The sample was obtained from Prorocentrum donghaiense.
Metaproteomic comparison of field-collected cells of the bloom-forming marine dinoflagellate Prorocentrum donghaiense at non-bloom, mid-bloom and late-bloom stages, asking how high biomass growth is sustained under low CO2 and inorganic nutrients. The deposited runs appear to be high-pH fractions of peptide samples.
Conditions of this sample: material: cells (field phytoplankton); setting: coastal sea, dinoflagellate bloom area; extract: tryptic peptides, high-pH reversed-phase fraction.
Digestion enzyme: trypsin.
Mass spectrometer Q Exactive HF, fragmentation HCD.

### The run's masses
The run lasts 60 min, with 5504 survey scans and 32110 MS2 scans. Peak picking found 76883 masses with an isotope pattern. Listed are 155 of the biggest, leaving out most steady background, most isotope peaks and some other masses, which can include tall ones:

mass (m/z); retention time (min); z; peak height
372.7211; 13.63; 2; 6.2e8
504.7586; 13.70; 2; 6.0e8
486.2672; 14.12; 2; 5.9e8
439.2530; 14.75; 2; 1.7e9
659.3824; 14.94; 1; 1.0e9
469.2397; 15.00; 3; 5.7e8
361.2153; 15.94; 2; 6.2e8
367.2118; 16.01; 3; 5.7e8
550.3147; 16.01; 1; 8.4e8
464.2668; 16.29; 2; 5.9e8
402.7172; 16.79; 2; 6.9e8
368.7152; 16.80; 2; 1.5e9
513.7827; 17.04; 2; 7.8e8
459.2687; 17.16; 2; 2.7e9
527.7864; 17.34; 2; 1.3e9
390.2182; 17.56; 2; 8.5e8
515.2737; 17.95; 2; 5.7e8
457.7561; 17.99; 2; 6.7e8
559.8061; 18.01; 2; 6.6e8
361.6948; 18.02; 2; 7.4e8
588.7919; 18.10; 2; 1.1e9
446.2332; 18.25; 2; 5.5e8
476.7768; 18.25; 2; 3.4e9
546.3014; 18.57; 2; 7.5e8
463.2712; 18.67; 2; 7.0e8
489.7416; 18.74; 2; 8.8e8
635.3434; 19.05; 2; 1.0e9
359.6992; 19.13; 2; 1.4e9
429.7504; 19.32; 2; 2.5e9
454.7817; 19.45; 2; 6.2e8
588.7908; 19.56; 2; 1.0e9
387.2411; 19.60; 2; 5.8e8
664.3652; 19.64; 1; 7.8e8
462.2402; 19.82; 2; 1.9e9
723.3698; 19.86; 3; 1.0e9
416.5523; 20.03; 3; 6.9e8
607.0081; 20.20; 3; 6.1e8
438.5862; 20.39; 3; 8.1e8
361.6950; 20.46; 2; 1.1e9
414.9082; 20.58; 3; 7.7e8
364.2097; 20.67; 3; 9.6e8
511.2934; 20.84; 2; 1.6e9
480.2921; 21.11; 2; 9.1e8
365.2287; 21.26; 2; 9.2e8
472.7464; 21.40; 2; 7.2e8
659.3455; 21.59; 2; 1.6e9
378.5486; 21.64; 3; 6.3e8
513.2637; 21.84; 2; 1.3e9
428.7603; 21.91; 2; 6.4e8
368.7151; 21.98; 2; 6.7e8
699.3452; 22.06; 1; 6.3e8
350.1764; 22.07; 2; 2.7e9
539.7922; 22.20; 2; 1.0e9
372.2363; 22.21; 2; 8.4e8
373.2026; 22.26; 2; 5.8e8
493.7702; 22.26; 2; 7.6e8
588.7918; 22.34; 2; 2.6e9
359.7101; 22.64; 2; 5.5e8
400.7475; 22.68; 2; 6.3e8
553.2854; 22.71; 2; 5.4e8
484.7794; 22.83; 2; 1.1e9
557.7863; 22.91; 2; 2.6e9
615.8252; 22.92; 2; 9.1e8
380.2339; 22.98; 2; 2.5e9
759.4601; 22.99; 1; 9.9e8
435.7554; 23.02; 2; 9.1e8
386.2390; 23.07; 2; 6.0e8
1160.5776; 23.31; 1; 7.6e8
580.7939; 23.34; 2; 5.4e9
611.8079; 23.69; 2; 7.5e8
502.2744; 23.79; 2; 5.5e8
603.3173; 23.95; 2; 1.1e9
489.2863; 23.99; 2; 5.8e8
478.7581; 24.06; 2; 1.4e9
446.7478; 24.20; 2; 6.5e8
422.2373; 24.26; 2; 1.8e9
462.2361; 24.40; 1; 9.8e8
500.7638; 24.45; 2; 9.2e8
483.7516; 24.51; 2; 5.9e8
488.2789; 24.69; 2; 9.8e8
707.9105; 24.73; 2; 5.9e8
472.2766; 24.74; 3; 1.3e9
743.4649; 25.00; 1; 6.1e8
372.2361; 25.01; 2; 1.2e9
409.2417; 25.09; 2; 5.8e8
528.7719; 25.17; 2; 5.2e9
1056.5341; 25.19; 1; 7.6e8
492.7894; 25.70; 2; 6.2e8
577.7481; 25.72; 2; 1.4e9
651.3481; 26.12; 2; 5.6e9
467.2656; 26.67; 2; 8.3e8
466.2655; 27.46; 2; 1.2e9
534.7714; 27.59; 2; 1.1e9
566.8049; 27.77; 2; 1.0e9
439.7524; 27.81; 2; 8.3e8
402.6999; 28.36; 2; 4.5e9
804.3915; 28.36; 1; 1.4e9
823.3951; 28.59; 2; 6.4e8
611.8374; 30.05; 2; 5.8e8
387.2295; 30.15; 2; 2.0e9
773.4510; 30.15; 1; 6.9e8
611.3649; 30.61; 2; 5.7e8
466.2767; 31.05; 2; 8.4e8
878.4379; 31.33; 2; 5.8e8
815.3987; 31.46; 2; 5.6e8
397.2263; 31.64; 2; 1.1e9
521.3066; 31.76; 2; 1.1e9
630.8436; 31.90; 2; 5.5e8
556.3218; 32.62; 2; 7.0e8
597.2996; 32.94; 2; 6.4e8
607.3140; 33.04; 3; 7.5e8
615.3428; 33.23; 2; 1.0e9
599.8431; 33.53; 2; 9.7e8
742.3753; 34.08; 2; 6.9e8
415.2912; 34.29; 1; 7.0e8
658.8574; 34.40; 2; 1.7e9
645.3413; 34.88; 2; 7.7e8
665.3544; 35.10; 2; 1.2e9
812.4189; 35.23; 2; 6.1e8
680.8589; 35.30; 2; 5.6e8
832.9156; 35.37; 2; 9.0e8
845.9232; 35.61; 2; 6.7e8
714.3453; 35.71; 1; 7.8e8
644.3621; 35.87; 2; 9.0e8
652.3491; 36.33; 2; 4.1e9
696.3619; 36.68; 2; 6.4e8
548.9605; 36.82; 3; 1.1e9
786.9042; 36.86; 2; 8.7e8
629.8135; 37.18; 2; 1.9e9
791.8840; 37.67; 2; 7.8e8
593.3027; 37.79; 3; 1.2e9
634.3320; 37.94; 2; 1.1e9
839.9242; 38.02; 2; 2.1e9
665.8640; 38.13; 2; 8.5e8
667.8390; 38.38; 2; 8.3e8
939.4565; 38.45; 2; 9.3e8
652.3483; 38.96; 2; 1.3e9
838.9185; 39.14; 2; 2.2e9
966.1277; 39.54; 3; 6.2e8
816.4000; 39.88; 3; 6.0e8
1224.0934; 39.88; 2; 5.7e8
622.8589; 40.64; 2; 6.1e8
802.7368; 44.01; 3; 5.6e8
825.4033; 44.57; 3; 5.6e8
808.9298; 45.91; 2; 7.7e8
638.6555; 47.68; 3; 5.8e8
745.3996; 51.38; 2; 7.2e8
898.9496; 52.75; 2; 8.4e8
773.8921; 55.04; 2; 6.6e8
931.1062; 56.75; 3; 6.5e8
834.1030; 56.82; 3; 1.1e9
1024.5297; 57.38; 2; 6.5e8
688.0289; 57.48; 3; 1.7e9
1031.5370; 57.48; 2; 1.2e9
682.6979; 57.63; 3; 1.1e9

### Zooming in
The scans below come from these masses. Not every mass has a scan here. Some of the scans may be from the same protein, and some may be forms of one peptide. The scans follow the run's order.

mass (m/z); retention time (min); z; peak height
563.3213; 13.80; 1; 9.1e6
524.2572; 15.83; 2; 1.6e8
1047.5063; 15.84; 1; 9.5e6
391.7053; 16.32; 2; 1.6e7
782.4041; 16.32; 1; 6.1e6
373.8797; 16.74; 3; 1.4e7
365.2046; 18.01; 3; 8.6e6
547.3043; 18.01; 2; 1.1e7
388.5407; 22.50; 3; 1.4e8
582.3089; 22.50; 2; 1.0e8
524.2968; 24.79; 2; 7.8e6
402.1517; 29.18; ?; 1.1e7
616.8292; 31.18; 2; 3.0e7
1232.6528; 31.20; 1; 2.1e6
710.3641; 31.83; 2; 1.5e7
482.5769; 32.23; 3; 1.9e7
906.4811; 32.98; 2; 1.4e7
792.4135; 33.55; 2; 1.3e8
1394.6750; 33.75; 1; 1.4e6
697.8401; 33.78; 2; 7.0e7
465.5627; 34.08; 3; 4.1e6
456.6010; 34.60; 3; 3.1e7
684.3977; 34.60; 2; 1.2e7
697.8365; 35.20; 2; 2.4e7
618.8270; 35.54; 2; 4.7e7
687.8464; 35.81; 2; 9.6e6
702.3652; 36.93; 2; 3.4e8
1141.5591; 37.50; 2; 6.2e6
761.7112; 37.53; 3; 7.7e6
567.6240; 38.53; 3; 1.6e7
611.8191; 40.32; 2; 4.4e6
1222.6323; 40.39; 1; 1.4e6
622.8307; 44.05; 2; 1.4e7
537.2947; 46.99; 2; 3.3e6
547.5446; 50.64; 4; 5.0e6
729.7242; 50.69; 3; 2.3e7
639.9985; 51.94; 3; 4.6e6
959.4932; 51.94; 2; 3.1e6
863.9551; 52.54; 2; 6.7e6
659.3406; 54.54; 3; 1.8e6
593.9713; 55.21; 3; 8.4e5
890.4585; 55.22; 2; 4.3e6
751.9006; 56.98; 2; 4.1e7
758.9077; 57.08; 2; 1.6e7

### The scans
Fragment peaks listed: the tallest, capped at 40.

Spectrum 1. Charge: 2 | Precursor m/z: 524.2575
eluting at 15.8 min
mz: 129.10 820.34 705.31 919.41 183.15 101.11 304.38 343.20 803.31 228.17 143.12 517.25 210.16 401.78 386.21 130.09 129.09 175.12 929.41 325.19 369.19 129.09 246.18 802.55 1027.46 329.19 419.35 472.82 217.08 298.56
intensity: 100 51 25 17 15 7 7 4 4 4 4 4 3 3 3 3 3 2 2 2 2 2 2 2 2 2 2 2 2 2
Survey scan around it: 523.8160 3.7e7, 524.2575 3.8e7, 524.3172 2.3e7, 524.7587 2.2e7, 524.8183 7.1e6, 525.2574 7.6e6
Peak identities: y1 at 175.12 | y7 at 705.31 | y8 at 820.34 | y9 at 919.41 | b2 at 228.17 | b3 at 343.20 | y8-NH3 at 803.31 | b2-H2O at 210.16 | b3-H2O at 325.19 | a1 at 101.11
Interpretation: KVDDATGEGR
Certainty: 85%
Alternative assignments: anything else, 15%
Source protein: Uncharacterized protein (PCOR1329_LOCUS29616, A0ABN9SHT0, Prorocentrum cordatum)

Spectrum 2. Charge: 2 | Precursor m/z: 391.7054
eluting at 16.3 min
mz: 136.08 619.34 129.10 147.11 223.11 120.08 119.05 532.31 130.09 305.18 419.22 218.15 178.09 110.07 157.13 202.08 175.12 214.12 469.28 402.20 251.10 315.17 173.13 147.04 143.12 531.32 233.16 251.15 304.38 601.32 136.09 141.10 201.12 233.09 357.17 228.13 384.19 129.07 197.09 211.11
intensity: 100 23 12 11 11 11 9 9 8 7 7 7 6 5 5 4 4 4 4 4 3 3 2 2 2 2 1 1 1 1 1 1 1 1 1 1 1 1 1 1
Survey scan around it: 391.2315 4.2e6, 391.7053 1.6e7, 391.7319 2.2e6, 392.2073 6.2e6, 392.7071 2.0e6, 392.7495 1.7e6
Peak identities: y1 at 147.11 | y2 at 218.15 | y3 at 305.18 | y4 at 419.22 | y5 at 532.31 | y6 at 619.34 | b2 at 251.10 | y1-H2O at 129.10 | y1-NH3 at 130.09 | y2-NH3 at 201.12 | y4-NH3 at 402.20 | b2-H2O at 233.09 | a2 at 223.11 | internal NS at 202.08 | internal LN at 228.13 | internal SLN at 315.17 | immonium Y at 136.08
Interpretation: YSLNSAK
Certainty: 95%
Alternative assignments: none
Source protein: Activator of Hsp90 ATPase N-terminal domain-containing protein (PCOR1329_LOCUS50610, A0ABN9UQP5, Prorocentrum cordatum)

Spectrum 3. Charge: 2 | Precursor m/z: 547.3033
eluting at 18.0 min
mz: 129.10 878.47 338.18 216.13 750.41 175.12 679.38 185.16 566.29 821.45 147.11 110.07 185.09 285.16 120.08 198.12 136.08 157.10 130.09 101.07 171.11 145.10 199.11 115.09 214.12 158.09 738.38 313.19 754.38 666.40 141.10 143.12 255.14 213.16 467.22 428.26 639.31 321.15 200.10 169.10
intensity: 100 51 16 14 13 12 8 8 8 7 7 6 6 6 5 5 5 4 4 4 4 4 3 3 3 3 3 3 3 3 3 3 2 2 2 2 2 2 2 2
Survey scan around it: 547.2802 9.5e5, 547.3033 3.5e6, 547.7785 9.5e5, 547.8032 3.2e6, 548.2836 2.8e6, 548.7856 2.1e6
Peak identities: y1 at 175.12 | y2 at 338.18 | y3 at 467.22 | y4 at 566.29 | y5 at 679.38 | y6 at 750.41 | y7 at 821.45 | y8 at 878.47 | b2 at 216.13 | y1-NH3 at 158.09 | y2-NH3 at 321.15 | b2-H2O at 198.12 | b2-NH3 at 199.11 | b3-H2O at 255.14 | internal IV-CO at 185.16 | internal GAA at 200.10 | internal IV at 213.16 | internal GAAI at 313.19 | immonium Y at 136.08
Interpretation: SKGAAIVEYR
Certainty: 99%
Alternative assignments: none
Source protein: RRM domain-containing protein (PCOR1329_LOCUS35306, A0ABN9T526, Prorocentrum cordatum)

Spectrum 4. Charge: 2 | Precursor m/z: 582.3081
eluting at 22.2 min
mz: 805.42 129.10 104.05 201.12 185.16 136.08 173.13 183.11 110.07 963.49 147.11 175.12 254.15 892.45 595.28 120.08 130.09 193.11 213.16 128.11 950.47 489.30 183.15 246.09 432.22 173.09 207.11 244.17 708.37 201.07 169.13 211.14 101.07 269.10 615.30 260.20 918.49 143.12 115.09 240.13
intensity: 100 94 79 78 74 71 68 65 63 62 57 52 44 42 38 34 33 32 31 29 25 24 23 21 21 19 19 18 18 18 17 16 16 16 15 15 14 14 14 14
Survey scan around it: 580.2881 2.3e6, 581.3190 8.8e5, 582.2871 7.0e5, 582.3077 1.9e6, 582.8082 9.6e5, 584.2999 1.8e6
Peak identities: y1 at 175.12 | y4 at 432.22 | y5 at 595.28 | y6 at 708.37 | y7 at 805.42 | y8 at 892.45 | y9 at 963.49 | b2 at 201.12 | b2-H2O at 183.11 | b3-H2O at 254.15 | a2 at 173.13 | a3 at 244.17 | internal TA at 173.09 | internal PL-CO at 183.15 | internal PL at 211.14 | immonium Y at 136.08
Interpretation: VTASPLYAGER
Certainty: 99%
Alternative assignments: none
Source protein: Plastid lipid-associated protein/fibrillin conserved domain-containing protein (PCOR1329_LOCUS38455, A0ABN9TFF3, Prorocentrum cordatum)

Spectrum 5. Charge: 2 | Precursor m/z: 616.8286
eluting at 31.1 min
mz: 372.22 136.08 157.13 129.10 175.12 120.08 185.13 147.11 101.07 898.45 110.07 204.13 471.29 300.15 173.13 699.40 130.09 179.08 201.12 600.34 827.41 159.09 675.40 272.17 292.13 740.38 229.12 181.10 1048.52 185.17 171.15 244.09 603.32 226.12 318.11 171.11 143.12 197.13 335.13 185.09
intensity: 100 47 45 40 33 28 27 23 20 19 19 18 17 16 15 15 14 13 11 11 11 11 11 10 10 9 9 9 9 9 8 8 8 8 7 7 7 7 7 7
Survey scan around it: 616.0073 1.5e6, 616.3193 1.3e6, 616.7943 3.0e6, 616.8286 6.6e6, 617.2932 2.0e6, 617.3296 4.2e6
Peak identities: y1 at 147.11 | y2 at 204.13 | y4 at 372.22 | y5 at 471.29 | y6 at 600.34 | y7 at 699.40 | y10 at 1048.52 | b2 at 185.13 | b3 at 300.15 | y1-H2O at 129.10 | y1-NH3 at 130.09 | a2 at 157.13 | internal VP at 197.13 | internal VE-CO at 201.12 | internal PAG at 226.12 | internal VE at 229.12 | immonium F at 120.08
Interpretation: LADSFVEVPAGK
Certainty: 99%
Alternative assignments: none
Source protein: Acetyl-CoA carboxylase (PCOR1329_LOCUS72362, A0ABN9X0Q4, Prorocentrum cordatum)

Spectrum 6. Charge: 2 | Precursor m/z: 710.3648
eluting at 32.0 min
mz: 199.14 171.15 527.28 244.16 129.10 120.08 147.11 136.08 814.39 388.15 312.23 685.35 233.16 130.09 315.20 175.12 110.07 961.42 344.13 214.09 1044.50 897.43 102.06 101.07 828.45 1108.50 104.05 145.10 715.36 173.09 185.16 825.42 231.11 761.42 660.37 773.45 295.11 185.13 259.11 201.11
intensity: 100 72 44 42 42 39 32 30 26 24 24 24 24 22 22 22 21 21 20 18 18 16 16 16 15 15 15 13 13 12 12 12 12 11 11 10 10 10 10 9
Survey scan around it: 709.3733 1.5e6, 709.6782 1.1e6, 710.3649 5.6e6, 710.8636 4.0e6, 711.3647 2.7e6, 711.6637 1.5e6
Peak identities: no ion series assigned
Interpretation: unidentified

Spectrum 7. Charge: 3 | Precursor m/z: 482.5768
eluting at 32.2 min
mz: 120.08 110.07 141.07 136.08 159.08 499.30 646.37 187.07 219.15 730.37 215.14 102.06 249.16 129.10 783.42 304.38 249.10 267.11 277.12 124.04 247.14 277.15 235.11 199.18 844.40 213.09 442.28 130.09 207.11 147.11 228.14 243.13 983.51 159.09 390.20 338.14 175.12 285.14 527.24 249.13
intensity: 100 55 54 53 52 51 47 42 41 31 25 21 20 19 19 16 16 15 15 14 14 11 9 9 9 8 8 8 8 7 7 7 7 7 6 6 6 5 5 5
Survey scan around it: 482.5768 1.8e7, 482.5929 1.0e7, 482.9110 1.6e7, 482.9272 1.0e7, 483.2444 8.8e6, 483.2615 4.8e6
Peak identities: y1 at 175.12 | y4 at 442.28 | y5 at 499.30 | y6 at 646.37 | y7 at 783.42 | y9 at 983.51 | b2 at 187.07 | a2 at 159.08 | internal YA-CO at 207.11 | internal EI-CO at 215.14 | internal YA at 235.11 | internal EI at 243.13 | internal EH-H2O at 249.10 | internal EH at 267.11 | internal HF at 285.14 | internal AEH at 338.14 | immonium E at 102.06 | immonium H at 110.07 | immonium F at 120.08 | immonium Y at 136.08
Interpretation: GEIYAEHFGPLGR
Certainty: 99%
Alternative assignments: none
Source protein: Activator of Hsp90 ATPase N-terminal domain-containing protein (PCOR1329_LOCUS50610, A0ABN9UQP5, Prorocentrum cordatum)

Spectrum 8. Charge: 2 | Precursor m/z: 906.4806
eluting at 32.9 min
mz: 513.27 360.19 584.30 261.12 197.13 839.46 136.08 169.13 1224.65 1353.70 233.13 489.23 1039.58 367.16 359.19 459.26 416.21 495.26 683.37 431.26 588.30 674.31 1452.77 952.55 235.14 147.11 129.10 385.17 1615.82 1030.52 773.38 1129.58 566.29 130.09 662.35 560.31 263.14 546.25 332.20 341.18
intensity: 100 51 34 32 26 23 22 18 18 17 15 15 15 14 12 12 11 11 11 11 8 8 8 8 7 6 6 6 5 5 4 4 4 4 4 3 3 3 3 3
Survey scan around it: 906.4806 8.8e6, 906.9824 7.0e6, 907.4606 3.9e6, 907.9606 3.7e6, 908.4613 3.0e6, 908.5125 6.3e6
Peak identities: y1 at 147.11 | y3 at 359.19 | y4 at 416.21 | y5 at 513.27 | y6 at 584.30 | y7 at 683.37 | y9 at 839.46 | y10 at 952.55 | y11 at 1039.58 | y13 at 1224.65 | y14 at 1353.70 | y15 at 1452.77 | y16 at 1615.82 | b2 at 197.13 | b3 at 360.19 | b4 at 459.26 | b5 at 588.30 | b7 at 773.38 | b10 at 1030.52 | b11 at 1129.58 | y1-H2O at 129.10 | y1-NH3 at 130.09 | y3-H2O at 341.18 | y5-H2O at 495.26 | y6-H2O at 566.29 | a2 at 169.13 | a3 at 332.20 | a4 at 431.26 | a5 at 560.31 | internal PY-CO at 233.13 | internal YV-CO at 235.14 | internal PY at 261.12 | internal YV at 263.14 | internal PGPD at 367.16 | internal PYVE at 489.23 | internal PYVEG at 546.25 | internal PYVEGQ at 674.31 | immonium Y at 136.08
Interpretation: VPYVEGQSIGVVAPGPDK
Certainty: 75%
Alternative assignments: anything else, 25%

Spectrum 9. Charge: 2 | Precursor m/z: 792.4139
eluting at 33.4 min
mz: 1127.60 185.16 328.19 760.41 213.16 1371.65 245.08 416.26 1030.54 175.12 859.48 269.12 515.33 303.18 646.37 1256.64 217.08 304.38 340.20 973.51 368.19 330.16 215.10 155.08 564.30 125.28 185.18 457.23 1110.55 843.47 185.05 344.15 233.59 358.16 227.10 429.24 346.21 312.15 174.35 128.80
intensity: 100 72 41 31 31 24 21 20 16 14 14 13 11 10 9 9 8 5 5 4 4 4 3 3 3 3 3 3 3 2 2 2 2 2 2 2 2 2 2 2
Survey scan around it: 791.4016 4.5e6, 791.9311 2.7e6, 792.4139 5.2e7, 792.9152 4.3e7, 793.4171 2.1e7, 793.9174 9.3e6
Peak identities: no ion series assigned
Interpretation: none found

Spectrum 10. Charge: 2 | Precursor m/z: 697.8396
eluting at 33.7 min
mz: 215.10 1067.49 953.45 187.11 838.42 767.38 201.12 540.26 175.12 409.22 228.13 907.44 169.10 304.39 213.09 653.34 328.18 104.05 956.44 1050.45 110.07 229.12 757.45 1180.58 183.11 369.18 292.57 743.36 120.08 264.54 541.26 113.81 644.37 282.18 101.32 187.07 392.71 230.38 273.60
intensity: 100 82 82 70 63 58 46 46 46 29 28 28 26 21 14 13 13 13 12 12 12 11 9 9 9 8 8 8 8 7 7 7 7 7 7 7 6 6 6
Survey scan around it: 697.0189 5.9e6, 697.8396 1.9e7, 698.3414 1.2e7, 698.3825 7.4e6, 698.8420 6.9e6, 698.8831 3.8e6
Peak identities: y1 at 175.12 | y3 at 409.22 | y4 at 540.26 | y5 at 653.34 | y6 at 767.38 | y7 at 838.42 | y8 at 953.45 | y9 at 1067.49 | y10 at 1180.58 | b2 at 215.10 | b3 at 328.18 | y9-NH3 at 1050.45 | a2 at 187.11 | internal N(+0.98)A at 187.07 | internal DI-CO at 201.12 | internal IN at 228.13 | internal DI at 229.12 | immonium M at 104.05
Interpretation: VDINN(+0.98)ANIMAYR
Certainty: 99%
Alternative assignments: none
Source protein: Photosystem II 12 kDa extrinsic protein (PCOR1329_LOCUS36418, A0ABN9T7R1, Prorocentrum cordatum)

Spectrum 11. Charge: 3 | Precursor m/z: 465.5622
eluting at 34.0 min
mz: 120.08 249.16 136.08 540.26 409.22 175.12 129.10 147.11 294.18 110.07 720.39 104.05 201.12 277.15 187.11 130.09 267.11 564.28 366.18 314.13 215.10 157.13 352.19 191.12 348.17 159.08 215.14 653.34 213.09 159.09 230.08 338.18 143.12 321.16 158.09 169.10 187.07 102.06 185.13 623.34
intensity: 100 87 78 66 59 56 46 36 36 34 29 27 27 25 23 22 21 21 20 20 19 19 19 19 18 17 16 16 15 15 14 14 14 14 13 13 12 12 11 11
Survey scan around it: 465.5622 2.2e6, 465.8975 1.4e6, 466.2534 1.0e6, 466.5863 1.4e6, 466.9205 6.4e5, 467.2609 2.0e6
Peak identities: y1 at 175.12 | y2 at 338.18 | y3 at 409.22 | y4 at 540.26 | y5 at 653.34 | b2 at 215.10 | y1-NH3 at 158.09 | y2-NH3 at 321.16 | a2 at 187.11 | immonium M at 104.05 | immonium Y at 136.08
Interpretation: VDINN(+0.98)ANIMAYR
Certainty: 45%
Alternative assignments: VDIN(+0.98)NANIMAYR, 35%; VDINNAN(+0.98)IMAYR, 20%
Source protein: Photosystem II 12 kDa extrinsic protein (PCOR1329_LOCUS36418, A0ABN9T7R1, Prorocentrum cordatum)

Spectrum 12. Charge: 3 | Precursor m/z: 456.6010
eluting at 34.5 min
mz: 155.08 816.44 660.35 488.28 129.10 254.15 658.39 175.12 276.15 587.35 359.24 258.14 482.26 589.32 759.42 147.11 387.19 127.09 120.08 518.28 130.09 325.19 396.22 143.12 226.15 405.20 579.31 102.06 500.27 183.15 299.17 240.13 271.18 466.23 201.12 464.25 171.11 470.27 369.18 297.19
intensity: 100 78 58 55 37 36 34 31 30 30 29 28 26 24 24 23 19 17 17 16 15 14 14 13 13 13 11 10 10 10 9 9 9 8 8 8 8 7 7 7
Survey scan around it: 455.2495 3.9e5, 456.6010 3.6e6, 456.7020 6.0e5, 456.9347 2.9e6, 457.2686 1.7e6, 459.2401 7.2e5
Peak identities: y1 at 175.12 | y3 at 359.24 | y4 at 488.28 | y5 at 587.35 | y6 at 658.39 | b3 at 387.19 | b4 at 500.27 | y2-NH3 at 271.18 | y4-H2O at 470.27 | b3-H2O at 369.18 | b4-H2O at 482.26 | b5-H2O at 579.31 | a1 at 102.06
Interpretation: EEKLPIAVEALR
Certainty: 95%
Alternative assignments: none
Source protein: Ribosomal protein L10e/L16 domain-containing protein (PCOR1329_LOCUS29007, A0ABN9SF20, Prorocentrum cordatum)

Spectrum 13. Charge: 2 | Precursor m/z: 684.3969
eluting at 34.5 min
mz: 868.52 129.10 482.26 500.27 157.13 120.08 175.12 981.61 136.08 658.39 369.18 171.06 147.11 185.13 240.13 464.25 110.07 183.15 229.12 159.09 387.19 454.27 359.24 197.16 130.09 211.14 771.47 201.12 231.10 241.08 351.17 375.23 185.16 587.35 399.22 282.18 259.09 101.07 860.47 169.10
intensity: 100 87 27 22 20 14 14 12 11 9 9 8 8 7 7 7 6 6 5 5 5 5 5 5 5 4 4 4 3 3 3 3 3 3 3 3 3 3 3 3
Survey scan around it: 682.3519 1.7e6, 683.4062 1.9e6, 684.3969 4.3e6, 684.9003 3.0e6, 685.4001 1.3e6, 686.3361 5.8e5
Same neutral mass as scan 12, in a different charge state and at about the same time. Recurring here: scan 12's b3, b4, y1, y3, y5 and y6.
Peak identities: y1 at 175.12 | y3 at 359.24 | y5 at 587.35 | y6 at 658.39 | y7 at 771.47 | y8 at 868.52 | y9 at 981.61 | b2 at 259.09 | b3 at 387.19 | b4 at 500.27 | b2-H2O at 241.08 | b3-H2O at 369.18 | b4-H2O at 482.26 | a2 at 231.10 | internal IA-CO at 157.13 | internal LP-CO at 183.15 | internal IA at 185.13 | internal VE-CO at 201.12 | internal LP at 211.14 | internal VE at 229.12 | internal PIA at 282.18
Interpretation: EEKLPIAVEALR
Certainty: 99%
Alternative assignments: none
Source protein: Ribosomal protein L10e/L16 domain-containing protein (PCOR1329_LOCUS29007, A0ABN9SF20, Prorocentrum cordatum)

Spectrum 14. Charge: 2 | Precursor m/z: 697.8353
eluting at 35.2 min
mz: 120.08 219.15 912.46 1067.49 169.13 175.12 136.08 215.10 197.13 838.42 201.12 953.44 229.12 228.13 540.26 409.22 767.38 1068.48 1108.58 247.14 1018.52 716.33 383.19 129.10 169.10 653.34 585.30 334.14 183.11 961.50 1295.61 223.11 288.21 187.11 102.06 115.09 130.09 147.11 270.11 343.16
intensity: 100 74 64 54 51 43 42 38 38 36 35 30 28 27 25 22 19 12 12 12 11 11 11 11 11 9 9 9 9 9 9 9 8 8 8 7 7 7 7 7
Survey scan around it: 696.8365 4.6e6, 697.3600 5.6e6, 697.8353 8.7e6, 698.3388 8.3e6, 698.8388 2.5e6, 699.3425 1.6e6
The same precursor as scan 10. The peaks in common include scan 10's y1, y3, y4, y5, y6, y7, y8 and y9.
Peak identities: y1 at 175.12 | y3 at 409.22 | y4 at 540.26 | y5 at 653.34 | y6 at 767.38 | y7 at 838.42 | y8 at 953.44 | y9 at 1067.49 | y11 at 1295.61 | b2 at 215.10 | a2 at 187.11 | internal DIN at 343.16 | immonium Y at 136.08
Interpretation: VDINN(+0.98)ANIMAYR
Certainty: 98%
Alternative assignments: none
Source protein: Photosystem II 12 kDa extrinsic protein (PCOR1329_LOCUS36418, A0ABN9T7R1, Prorocentrum cordatum)

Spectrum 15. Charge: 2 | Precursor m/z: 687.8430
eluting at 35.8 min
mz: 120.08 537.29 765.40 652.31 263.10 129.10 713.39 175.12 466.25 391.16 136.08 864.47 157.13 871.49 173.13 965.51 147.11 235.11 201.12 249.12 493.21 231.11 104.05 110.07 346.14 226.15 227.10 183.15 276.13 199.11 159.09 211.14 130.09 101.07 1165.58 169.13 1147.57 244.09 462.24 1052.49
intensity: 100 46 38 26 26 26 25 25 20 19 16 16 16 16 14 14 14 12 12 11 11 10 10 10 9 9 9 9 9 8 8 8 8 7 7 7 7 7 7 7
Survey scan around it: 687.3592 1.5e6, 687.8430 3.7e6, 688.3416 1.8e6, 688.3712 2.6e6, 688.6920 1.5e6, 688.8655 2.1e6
Peak identities: y1 at 175.12 | y4 at 466.25 | y5 at 537.29 | y6 at 652.31 | y7 at 765.40 | y8 at 864.47 | y9 at 965.51 | b2 at 263.10 | b4-H2O at 493.21 | a2 at 235.11 | internal TV-CO at 173.13 | internal TV at 201.12 | internal FT-H2O at 231.11 | internal FT at 249.12 | immonium H at 110.07 | immonium F at 120.08
Interpretation: FDFTVIDAPGHR
Certainty: 99%
Alternative assignments: none
Source protein: Elongation factor 1-alpha (PMIC02512_LOCUS172, A0A7S2TAP8, Prorocentrum micans)

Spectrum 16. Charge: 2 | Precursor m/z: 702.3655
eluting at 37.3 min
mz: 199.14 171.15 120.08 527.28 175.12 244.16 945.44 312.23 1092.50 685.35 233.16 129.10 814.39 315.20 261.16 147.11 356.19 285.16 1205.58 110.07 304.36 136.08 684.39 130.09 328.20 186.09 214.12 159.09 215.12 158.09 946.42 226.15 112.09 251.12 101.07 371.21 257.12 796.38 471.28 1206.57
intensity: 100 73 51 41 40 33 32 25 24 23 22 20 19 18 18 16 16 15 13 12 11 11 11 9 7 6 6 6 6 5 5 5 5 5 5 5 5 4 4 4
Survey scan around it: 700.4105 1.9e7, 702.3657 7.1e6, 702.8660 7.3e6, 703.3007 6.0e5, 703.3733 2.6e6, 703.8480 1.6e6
Peak identities: no ion series assigned
Interpretation: none found

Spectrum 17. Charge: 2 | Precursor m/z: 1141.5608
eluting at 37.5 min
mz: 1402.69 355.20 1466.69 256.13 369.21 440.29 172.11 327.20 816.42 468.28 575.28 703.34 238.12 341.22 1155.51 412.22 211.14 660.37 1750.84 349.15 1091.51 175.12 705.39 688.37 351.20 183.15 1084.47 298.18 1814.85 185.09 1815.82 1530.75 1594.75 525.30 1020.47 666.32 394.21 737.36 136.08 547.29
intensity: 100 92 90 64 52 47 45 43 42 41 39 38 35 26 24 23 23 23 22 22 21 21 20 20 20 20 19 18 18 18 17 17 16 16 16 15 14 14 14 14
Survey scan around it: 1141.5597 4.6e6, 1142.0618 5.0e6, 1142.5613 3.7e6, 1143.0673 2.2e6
Peak identities: y1 at 175.12 | y5 at 666.32 | y6 at 737.36 | y9 at 1084.47 | y10 at 1155.51 | y13 at 1466.69 | y14 at 1594.75 | y16 at 1814.85 | b2 at 211.14 | b3 at 298.18 | b4 at 369.21 | b5 at 468.28 | b6 at 525.30 | b7 at 688.37 | b8 at 816.42 | b4-H2O at 351.20 | a2 at 183.15 | a4 at 341.22 | a5 at 440.29 | a7 at 660.37 | internal PSA-H2O at 238.12 | internal PSA at 256.13 | internal GYQ at 349.15 | internal PSAV at 355.20 | internal PSAVG at 412.22 | internal PSAVGY at 575.28 | immonium Y at 136.08
Interpretation: IPSAVGYQPTLASEMASFQER
Certainty: 98%
Alternative assignments: none
Source protein: H(+)-transporting two-sector ATPase (atpB, A8CCZ5, Prorocentrum micans)

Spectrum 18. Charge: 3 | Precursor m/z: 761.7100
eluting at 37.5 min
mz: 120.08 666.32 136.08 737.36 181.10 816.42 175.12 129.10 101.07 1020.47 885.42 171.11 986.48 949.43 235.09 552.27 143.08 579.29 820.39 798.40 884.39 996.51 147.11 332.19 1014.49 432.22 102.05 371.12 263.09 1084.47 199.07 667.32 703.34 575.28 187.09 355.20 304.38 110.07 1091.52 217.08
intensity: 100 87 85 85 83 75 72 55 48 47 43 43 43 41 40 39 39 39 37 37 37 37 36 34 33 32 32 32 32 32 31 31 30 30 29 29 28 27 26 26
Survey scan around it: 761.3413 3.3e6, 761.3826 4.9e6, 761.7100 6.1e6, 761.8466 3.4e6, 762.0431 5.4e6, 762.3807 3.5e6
Peak identities: y1 at 175.12 | y3 at 432.22 | y4 at 579.29 | y5 at 666.32 | y6 at 737.36 | y9 at 1084.47 | b8 at 816.42 | b10-H2O at 996.51 | internal PSAV at 355.20 | internal PSAVGY at 575.28 | immonium Q at 101.07 | immonium E at 102.05 | immonium F at 120.08 | immonium Y at 136.08
Interpretation: IPSAVGYQPTLASEMASFQER via the M+1 peak
Certainty: 90%
Alternative assignments: none
Source protein: H(+)-transporting two-sector ATPase (atpB, A8CCZ5, Prorocentrum micans)

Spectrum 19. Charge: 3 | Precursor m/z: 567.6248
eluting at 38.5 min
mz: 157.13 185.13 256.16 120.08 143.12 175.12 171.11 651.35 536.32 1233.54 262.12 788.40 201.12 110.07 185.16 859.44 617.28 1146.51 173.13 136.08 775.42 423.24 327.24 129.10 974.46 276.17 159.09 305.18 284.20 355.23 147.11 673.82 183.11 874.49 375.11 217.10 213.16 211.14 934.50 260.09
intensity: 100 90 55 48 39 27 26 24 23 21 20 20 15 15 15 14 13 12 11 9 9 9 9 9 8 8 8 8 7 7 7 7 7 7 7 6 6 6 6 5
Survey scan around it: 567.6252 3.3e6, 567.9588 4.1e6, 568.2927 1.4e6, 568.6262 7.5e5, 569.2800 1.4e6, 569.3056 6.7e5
Peak identities: y1 at 175.12 | y2 at 276.17 | y3 at 423.24 | y4 at 536.32 | y5 at 651.35 | y6 at 788.40 | y7 at 859.44 | y8 at 974.46 | y10 at 1146.51 | y11 at 1233.54 | y11(2+) at 617.28 | y12(2+) at 673.82 | b2 at 185.13 | b3 at 256.16 | b4 at 355.23 | a2 at 157.13 | a4 at 327.24 | internal AV-CO at 143.12 | internal AV at 171.11 | internal LS-CO at 173.13 | internal LS-H2O at 183.11 | internal VL-CO at 185.16 | internal LS at 201.12 | internal VL at 213.16 | internal SGD at 260.09 | internal LAV at 284.20 | internal SGDD at 375.11 | immonium H at 110.07 | immonium F at 120.08
Interpretation: ALAVLSGDDAHDLFTR
Certainty: 99%
Alternative assignments: none
Source protein: Uncharacterized protein (PCOR1329_LOCUS7993, A0ABN9Q5C0, Prorocentrum cordatum)

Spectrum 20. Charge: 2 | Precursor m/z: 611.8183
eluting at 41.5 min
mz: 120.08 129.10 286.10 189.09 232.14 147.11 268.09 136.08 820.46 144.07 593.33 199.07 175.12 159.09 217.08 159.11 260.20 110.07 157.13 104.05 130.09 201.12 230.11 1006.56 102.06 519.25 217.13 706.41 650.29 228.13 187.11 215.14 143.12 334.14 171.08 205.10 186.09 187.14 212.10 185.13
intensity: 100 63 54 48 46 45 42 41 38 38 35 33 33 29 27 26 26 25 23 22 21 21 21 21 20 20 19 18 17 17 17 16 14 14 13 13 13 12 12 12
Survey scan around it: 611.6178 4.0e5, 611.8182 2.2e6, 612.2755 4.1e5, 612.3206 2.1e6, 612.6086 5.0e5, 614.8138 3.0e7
Peak identities: y1 at 147.11 | y2 at 260.20 | y5 at 593.33 | y6 at 706.41 | y7 at 820.46 | y9 at 1006.56 | b2 at 217.08 | y1-H2O at 129.10 | y1-NH3 at 130.09 | b2-H2O at 199.07 | b3-H2O at 286.10 | a2 at 189.09 | internal SV-CO at 159.11 | internal SV at 187.11 | internal GF at 205.10 | internal NL at 228.13 | internal GFE at 334.14 | immonium E at 102.06 | immonium F at 120.08
Interpretation: DTSVNLGFEIK
Certainty: 99%
Alternative assignments: none
Source protein: Uncharacterized protein (PCOR1329_LOCUS67930, A0ABN9WJC7, Prorocentrum cordatum)

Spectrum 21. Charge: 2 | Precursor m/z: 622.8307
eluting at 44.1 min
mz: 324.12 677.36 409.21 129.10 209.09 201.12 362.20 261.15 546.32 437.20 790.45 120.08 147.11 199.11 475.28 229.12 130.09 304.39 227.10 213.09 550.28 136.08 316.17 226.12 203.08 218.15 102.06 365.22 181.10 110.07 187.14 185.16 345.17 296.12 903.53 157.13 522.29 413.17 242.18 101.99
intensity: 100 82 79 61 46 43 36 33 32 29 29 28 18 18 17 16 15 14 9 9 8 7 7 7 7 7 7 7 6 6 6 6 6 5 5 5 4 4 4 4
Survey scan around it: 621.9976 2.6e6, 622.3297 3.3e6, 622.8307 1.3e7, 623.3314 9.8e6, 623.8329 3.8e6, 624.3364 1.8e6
Peak identities: y1 at 147.11 | y2 at 261.15 | y3 at 362.20 | y4 at 475.28 | y5 at 546.32 | y6 at 677.36 | y7 at 790.45 | y8 at 903.53 | b2 at 227.10 | y1-H2O at 129.10 | y1-NH3 at 130.09 | y3-NH3 at 345.17 | b2-H2O at 209.09 | b3-H2O at 324.12 | b4-H2O at 437.20 | b5-H2O at 550.28 | a1 at 102.06 | a2 at 199.11 | internal DL-CO at 201.12 | internal MA at 203.08 | internal PD at 213.09 | internal DL at 229.12 | internal IMA at 316.17
Interpretation: EPDLIMALTNK
Certainty: 99%
Alternative assignments: none
Source protein: UVR domain-containing protein (PCOR1329_LOCUS60565, A0ABN9VRF1, Prorocentrum cordatum)

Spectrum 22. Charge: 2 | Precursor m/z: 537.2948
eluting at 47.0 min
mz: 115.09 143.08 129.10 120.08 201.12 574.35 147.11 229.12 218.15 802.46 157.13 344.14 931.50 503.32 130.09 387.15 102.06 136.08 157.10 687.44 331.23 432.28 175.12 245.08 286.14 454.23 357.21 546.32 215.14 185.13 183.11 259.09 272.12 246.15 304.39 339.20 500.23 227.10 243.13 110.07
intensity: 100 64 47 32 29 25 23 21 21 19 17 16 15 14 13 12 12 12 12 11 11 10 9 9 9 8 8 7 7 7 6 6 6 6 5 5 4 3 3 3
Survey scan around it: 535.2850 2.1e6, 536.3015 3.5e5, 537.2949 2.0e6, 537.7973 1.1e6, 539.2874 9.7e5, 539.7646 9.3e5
Peak identities: y1 at 147.11 | y2 at 218.15 | y3 at 331.23 | y4 at 432.28 | y5 at 503.32 | y6 at 574.35 | y7 at 687.44 | y8 at 802.46 | y9 at 931.50 | b1 at 143.08 | b2 at 272.12 | b3 at 387.15 | b4 at 500.23 | y1-H2O at 129.10 | y1-NH3 at 130.09 | y2-NH3 at 201.12 | a1 at 115.09 | internal LA-CO at 157.13 | internal LA at 185.13 | internal TI at 215.14 | internal DL at 229.12 | internal ED at 245.08 | internal LAAT at 357.21 | immonium E at 102.06
Interpretation: (+43.01)-VEDLAATIAK
Certainty: 90%
Alternative assignments: none
Source protein: a variant or close relative of Uncharacterized protein (PCOR1329_LOCUS67930, A0ABN9WJC7, Prorocentrum cordatum)

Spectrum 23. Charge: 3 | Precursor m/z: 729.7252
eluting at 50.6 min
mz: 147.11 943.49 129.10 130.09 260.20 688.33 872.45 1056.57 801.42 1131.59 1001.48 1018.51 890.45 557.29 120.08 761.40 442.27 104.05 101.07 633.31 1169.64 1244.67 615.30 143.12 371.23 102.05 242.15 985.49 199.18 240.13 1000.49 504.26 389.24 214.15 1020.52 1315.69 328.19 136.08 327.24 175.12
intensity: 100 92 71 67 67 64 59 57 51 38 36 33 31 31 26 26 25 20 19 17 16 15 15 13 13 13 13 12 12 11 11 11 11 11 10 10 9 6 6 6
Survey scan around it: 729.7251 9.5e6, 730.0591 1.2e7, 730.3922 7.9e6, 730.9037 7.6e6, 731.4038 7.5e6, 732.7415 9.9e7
Peak identities: y1 at 147.11 | y2 at 260.20 | y3 at 389.24 | y4 at 504.26 | y5 at 633.31 | y6 at 761.40 | y7 at 890.45 | y8 at 1018.51 | y9 at 1131.59 | y10 at 1244.67 | b2 at 214.15 | b3 at 327.24 | b4 at 442.27 | b5 at 557.29 | b6 at 688.33 | b7 at 801.42 | b8 at 872.45 | b9 at 943.49 | b10 at 1056.57 | b11 at 1169.64 | y1-H2O at 129.10 | y1-NH3 at 130.09 | y3-H2O at 371.23 | y5-H2O at 615.30 | y8-H2O at 1000.49 | y8-NH3 at 1001.48 | internal LQ at 242.15 | immonium Q at 101.07 | immonium E at 102.05 | immonium M at 104.05
Interpretation: K(+14.02)AIDDMIAALLQEKEDEIK
Certainty: 85%
Alternative assignments: anything else, 15%
Source protein: Uncharacterized protein (PCOR1329_LOCUS7993, A0ABN9Q5C0, Prorocentrum cordatum)

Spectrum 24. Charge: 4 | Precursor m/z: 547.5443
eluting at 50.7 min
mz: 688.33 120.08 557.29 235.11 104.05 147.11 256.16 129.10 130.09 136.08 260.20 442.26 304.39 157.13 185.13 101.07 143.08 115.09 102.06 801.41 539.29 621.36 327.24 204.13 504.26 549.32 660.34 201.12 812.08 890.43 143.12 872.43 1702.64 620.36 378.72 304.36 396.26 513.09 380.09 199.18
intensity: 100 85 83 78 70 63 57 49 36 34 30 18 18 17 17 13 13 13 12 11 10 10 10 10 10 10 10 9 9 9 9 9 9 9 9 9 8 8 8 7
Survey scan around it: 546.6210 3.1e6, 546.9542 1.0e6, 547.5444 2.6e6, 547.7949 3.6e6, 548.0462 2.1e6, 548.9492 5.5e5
Same neutral mass as scan 23, in a different charge state and at about the same time. Recurring here: scan 23's b3, b4, b5, b6, b7, y1, y2 and y4.
Peak identities: y1 at 147.11 | y2 at 260.20 | y4 at 504.26 | b3 at 327.24 | b4 at 442.26 | b5 at 557.29 | b6 at 688.33 | b7 at 801.41 | y1-H2O at 129.10 | y1-NH3 at 130.09 | y7-H2O at 872.43 | b5-H2O at 539.29 | internal AA-CO at 115.09 | internal AA at 143.08 | internal AI-CO at 157.13 | internal AI at 185.13 | internal IAA at 256.16 | immonium Q at 101.07 | immonium E at 102.06 | immonium M at 104.05
Interpretation: K(+14.02)AIDDMIAALLQEKEDEIK
Certainty: 60%
Alternative assignments: KAID(+14.02)DMIAALLQEKEDEIK, 25%; anything else, 15%
Source protein: Uncharacterized protein (PCOR1329_LOCUS7993, A0ABN9Q5C0, Prorocentrum cordatum)

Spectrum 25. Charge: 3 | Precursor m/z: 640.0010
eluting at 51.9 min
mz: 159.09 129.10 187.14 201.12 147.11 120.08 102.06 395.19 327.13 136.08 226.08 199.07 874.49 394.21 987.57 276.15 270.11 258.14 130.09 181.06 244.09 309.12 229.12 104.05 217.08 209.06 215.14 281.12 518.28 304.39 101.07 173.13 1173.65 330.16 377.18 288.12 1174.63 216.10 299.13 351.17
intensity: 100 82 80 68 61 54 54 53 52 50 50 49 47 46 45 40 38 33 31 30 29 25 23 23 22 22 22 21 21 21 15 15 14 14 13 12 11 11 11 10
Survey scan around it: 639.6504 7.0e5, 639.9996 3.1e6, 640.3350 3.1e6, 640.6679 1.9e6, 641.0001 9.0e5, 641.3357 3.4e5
Peak identities: no ion series assigned
Interpretation: unknown

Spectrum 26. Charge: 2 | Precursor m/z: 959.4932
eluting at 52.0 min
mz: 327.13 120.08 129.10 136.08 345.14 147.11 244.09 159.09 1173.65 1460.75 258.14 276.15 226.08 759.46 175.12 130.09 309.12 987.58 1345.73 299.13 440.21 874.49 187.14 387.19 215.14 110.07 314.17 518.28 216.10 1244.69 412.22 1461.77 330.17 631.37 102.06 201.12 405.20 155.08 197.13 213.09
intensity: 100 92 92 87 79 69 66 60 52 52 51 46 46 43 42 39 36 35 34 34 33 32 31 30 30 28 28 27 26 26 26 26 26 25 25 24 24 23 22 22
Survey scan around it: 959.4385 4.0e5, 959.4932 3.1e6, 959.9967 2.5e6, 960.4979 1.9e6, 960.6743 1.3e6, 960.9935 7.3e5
Peak identities: no ion series assigned
Interpretation: unassigned

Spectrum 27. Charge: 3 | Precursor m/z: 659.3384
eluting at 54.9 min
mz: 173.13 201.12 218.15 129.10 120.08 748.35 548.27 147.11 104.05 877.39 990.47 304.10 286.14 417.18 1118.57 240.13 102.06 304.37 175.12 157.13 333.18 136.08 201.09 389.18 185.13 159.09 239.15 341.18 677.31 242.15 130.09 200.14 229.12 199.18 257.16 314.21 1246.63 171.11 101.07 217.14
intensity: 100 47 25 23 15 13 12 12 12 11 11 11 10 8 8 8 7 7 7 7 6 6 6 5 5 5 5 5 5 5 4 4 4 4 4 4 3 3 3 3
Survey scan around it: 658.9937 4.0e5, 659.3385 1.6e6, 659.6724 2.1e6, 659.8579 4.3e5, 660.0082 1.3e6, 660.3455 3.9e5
Peak identities: y1 at 147.11 | y2 at 218.15 | y3 at 333.18 | y6 at 548.27 | y7 at 677.31 | y8 at 748.35 | y9 at 877.39 | y10 at 990.47 | y11 at 1118.57 | y12 at 1246.63 | b2 at 201.12 | b3 at 314.21 | y1-H2O at 129.10 | y1-NH3 at 130.09 | y2-H2O at 200.14 | a2 at 173.13 | internal IG at 171.11 | internal EA at 201.09 | internal IQ at 242.15 | internal IGD at 286.14 | internal GDM at 304.10 | internal IGDM at 417.18 | immonium Q at 101.07 | immonium E at 102.06 | immonium M at 104.05
Interpretation: SLIGDMIQKLEAESGADAK
Certainty: 99%
Alternative assignments: none
Source protein: Uncharacterized protein (PCOR1329_LOCUS67930, A0ABN9WJC7, Prorocentrum cordatum)

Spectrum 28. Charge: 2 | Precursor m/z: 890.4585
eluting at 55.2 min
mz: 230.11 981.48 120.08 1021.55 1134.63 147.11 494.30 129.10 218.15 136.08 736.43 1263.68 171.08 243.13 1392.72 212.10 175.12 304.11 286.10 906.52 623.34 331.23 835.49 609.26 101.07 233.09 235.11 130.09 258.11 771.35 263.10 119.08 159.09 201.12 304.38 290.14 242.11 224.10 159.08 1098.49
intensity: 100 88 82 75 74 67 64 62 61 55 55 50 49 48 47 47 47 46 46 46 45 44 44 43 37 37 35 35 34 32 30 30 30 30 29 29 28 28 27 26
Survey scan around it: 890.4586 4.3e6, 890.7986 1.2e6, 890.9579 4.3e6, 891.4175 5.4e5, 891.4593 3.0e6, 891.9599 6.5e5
Peak identities: y1 at 147.11 | y2 at 218.15 | y3 at 331.23 | y4 at 494.30 | y5 at 623.34 | y6 at 736.43 | y7 at 835.49 | y8 at 906.52 | y9 at 1021.55 | y10 at 1134.63 | y11 at 1263.68 | y12 at 1392.72 | b2 at 159.08 | y1-H2O at 129.10 | y1-NH3 at 130.09 | y2-NH3 at 201.12 | b3-H2O at 242.11 | internal TQ-H2O at 212.10 | internal TQ at 230.11 | internal EL at 243.13 | internal QE at 258.11 | immonium Q at 101.07 | immonium Y at 136.08
Interpretation: ASTQEELDAVLEYLAK
Certainty: 90%
Alternative assignments: none
Source protein: Uncharacterized protein (PCOR1329_LOCUS67930, A0ABN9WJC7, Prorocentrum cordatum)

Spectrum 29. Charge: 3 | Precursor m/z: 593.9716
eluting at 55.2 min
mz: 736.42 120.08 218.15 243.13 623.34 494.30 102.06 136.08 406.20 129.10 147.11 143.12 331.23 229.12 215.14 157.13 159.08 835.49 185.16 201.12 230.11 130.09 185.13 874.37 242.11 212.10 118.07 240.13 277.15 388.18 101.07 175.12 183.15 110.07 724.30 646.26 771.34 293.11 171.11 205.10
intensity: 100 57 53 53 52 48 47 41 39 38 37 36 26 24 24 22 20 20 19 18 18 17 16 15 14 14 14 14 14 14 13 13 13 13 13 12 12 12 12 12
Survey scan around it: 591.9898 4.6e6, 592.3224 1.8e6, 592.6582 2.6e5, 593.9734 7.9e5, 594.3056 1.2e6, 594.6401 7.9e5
Same neutral mass as scan 28, at another charge and at about the same time. Recurring here: scan 28's b2, y1, y2, y3, y4, y5, y6 and y7.
Peak identities: y1 at 147.11 | y2 at 218.15 | y3 at 331.23 | y4 at 494.30 | y5 at 623.34 | y6 at 736.42 | y7 at 835.49 | b2 at 159.08 | b4 at 388.18 | b6 at 646.26 | b8 at 874.37 | y1-H2O at 129.10 | y1-NH3 at 130.09 | y2-NH3 at 201.12 | b3-H2O at 242.11 | internal AV-CO at 143.12 | internal LA-CO at 157.13 | internal AV at 171.11 | internal LA at 185.13 | internal TQ-H2O at 212.10 | internal EL-CO at 215.14 | internal LD at 229.12 | internal TQ at 230.11 | internal EL at 243.13 | internal YL at 277.15 | internal EY at 293.11 | internal LEY at 406.20 | immonium Q at 101.07 | immonium E at 102.06 | immonium Y at 136.08
Interpretation: ASTQEELDAVLEYLAK
Certainty: 99%
Alternative assignments: none
Source protein: Uncharacterized protein (PCOR1329_LOCUS67930, A0ABN9WJC7, Prorocentrum cordatum)

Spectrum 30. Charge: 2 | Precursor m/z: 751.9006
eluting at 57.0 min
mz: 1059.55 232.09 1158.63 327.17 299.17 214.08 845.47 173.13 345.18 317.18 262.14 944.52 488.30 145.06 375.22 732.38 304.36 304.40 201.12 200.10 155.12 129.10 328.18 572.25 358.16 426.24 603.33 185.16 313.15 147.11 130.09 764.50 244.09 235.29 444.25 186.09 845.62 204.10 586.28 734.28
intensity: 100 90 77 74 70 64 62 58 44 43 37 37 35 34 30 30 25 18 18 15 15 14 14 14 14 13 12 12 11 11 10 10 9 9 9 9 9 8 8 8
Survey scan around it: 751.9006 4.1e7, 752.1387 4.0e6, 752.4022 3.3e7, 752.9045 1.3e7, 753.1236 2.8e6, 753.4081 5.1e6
Peak identities: y1 at 147.11 | y2 at 262.14 | y3 at 375.22 | y4 at 488.30 | y5 at 603.33 | y6 at 732.38 | y7 at 845.47 | y8 at 944.52 | y9 at 1059.55 | y10 at 1158.63 | b2 at 145.06 | b3 at 232.09 | b4 at 345.18 | b5 at 444.25 | y1-H2O at 129.10 | y1-NH3 at 130.09 | b3-H2O at 214.08 | b4-H2O at 327.17 | b5-H2O at 426.24 | a3 at 204.10 | a4 at 317.18 | internal SI-CO at 173.13 | internal SI at 201.12 | internal LED at 358.16
Interpretation: SGSIVDVLEDLLDK
Certainty: 99%
Alternative assignments: none
Source protein: Uncharacterized protein (PCOR1329_LOCUS67930, A0ABN9WJC7, Prorocentrum cordatum)

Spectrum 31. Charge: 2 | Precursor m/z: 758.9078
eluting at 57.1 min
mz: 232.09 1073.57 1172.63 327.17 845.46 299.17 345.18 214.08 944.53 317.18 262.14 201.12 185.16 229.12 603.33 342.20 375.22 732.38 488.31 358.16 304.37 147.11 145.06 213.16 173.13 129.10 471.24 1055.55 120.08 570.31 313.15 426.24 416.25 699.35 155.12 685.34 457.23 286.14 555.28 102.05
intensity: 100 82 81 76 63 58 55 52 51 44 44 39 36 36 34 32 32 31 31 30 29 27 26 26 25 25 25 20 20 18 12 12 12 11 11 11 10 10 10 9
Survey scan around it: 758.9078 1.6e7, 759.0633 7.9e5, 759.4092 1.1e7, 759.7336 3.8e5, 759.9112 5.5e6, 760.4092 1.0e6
Peak identities: no ion series assigned
Interpretation: unidentified

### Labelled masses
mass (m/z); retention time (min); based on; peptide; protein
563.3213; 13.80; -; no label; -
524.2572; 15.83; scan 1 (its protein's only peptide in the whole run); KVDDATGEGR; Uncharacterized protein (A0ABN9SHT0) (rests on one peptide)
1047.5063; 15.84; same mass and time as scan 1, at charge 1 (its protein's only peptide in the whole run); KVDDATGEGR; Uncharacterized protein (A0ABN9SHT0) (rests on one peptide)
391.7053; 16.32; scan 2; YSLNSAK; Activator of Hsp90 ATPase N-terminal domain-containing protein (A0ABN9UQP5)
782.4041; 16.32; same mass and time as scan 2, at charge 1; YSLNSAK; Activator of Hsp90 ATPase N-terminal domain-containing protein (A0ABN9UQP5)
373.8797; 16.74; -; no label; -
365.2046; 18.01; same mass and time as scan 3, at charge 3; SKGAAIVEYR; RRM domain-containing protein (A0ABN9T526)
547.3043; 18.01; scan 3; SKGAAIVEYR; RRM domain-containing protein (A0ABN9T526)
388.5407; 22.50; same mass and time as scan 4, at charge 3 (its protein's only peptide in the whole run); VTASPLYAGER; Plastid lipid-associated protein/fibrillin conserved domain-containing protein (A0ABN9TFF3) (rests on one peptide)
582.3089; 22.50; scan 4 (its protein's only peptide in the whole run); VTASPLYAGER; Plastid lipid-associated protein/fibrillin conserved domain-containing protein (A0ABN9TFF3) (rests on one peptide)
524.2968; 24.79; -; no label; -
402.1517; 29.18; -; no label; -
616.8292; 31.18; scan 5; LADSFVEVPAGK; Acetyl-CoA carboxylase (A0ABN9X0Q4)
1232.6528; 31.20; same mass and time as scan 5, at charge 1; LADSFVEVPAGK; Acetyl-CoA carboxylase (A0ABN9X0Q4)
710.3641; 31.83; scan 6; no label; -
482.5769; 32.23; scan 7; GEIYAEHFGPLGR; Activator of Hsp90 ATPase N-terminal domain-containing protein (A0ABN9UQP5)
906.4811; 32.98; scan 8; VPYVEGQSIGVVAPGPDK (uncertain); -
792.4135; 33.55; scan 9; no label; -
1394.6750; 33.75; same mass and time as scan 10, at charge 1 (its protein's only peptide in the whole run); VDINN(+0.98)ANIMAYR; Photosystem II 12 kDa extrinsic protein (A0ABN9T7R1) (rests on one peptide)
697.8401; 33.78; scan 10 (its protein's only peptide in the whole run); VDINN(+0.98)ANIMAYR; Photosystem II 12 kDa extrinsic protein (A0ABN9T7R1) (rests on one peptide)
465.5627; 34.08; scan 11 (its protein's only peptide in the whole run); VDINN(+0.98)ANIMAYR (site uncertain); Photosystem II 12 kDa extrinsic protein (A0ABN9T7R1) (rests on one peptide)
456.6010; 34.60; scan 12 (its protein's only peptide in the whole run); EEKLPIAVEALR; Ribosomal protein L10e/L16 domain-containing protein (A0ABN9SF20) (rests on one peptide)
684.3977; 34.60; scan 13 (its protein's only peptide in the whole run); EEKLPIAVEALR; Ribosomal protein L10e/L16 domain-containing protein (A0ABN9SF20) (rests on one peptide)
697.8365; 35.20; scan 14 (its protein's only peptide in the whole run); VDINN(+0.98)ANIMAYR; Photosystem II 12 kDa extrinsic protein (A0ABN9T7R1) (rests on one peptide)
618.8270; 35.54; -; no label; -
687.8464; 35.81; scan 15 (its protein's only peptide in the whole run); FDFTVIDAPGHR; Elongation factor 1-alpha (A0A7S2TAP8) (rests on one peptide)
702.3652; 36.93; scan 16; no label; -
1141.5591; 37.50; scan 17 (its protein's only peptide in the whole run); IPSAVGYQPTLASEMASFQER; atpB (rests on one peptide)
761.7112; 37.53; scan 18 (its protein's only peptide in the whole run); IPSAVGYQPTLASEMASFQER via the M+1 peak; atpB (rests on one peptide)
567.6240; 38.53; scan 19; ALAVLSGDDAHDLFTR; Uncharacterized protein (A0ABN9Q5C0)
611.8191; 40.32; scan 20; DTSVNLGFEIK; Uncharacterized protein (A0ABN9WJC7)
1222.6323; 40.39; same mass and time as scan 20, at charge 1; DTSVNLGFEIK; Uncharacterized protein (A0ABN9WJC7)
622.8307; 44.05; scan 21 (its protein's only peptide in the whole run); EPDLIMALTNK; UVR domain-containing protein (A0ABN9VRF1) (rests on one peptide)
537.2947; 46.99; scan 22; (+43.01)-VEDLAATIAK; a variant or close relative of Uncharacterized protein (A0ABN9WJC7)
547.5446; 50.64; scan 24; K(+14.02)AIDDMIAALLQEKEDEIK (site uncertain); Uncharacterized protein (A0ABN9Q5C0)
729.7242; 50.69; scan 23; K(+14.02)AIDDMIAALLQEKEDEIK; Uncharacterized protein (A0ABN9Q5C0)
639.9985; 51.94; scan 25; no label; -
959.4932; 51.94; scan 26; no label; -
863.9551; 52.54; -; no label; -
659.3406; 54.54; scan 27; SLIGDMIQKLEAESGADAK; Uncharacterized protein (A0ABN9WJC7)
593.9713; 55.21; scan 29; ASTQEELDAVLEYLAK; Uncharacterized protein (A0ABN9WJC7)
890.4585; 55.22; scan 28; ASTQEELDAVLEYLAK; Uncharacterized protein (A0ABN9WJC7)
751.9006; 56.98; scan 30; SGSIVDVLEDLLDK; Uncharacterized protein (A0ABN9WJC7)
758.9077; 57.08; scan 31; no label; -

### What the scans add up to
- Scans 2 and 7: 2 peptides of Activator of Hsp90 ATPase N-terminal domain-containing protein (PCOR1329_LOCUS50610, A0ABN9UQP5, Prorocentrum cordatum). These scans cover residues 246-258 and 404-410 of its 576 residues.
- Scans 19, 23 and 24: 2 peptides of Uncharacterized protein (PCOR1329_LOCUS7993, A0ABN9Q5C0, Prorocentrum cordatum). These scans cover residues 341-356 and 419-437 of its 704 residues.
- Scans 20, 22, 27, 28, 29 and 30: 5 peptides of Uncharacterized protein (PCOR1329_LOCUS67930, A0ABN9WJC7, Prorocentrum cordatum) or of its close relatives.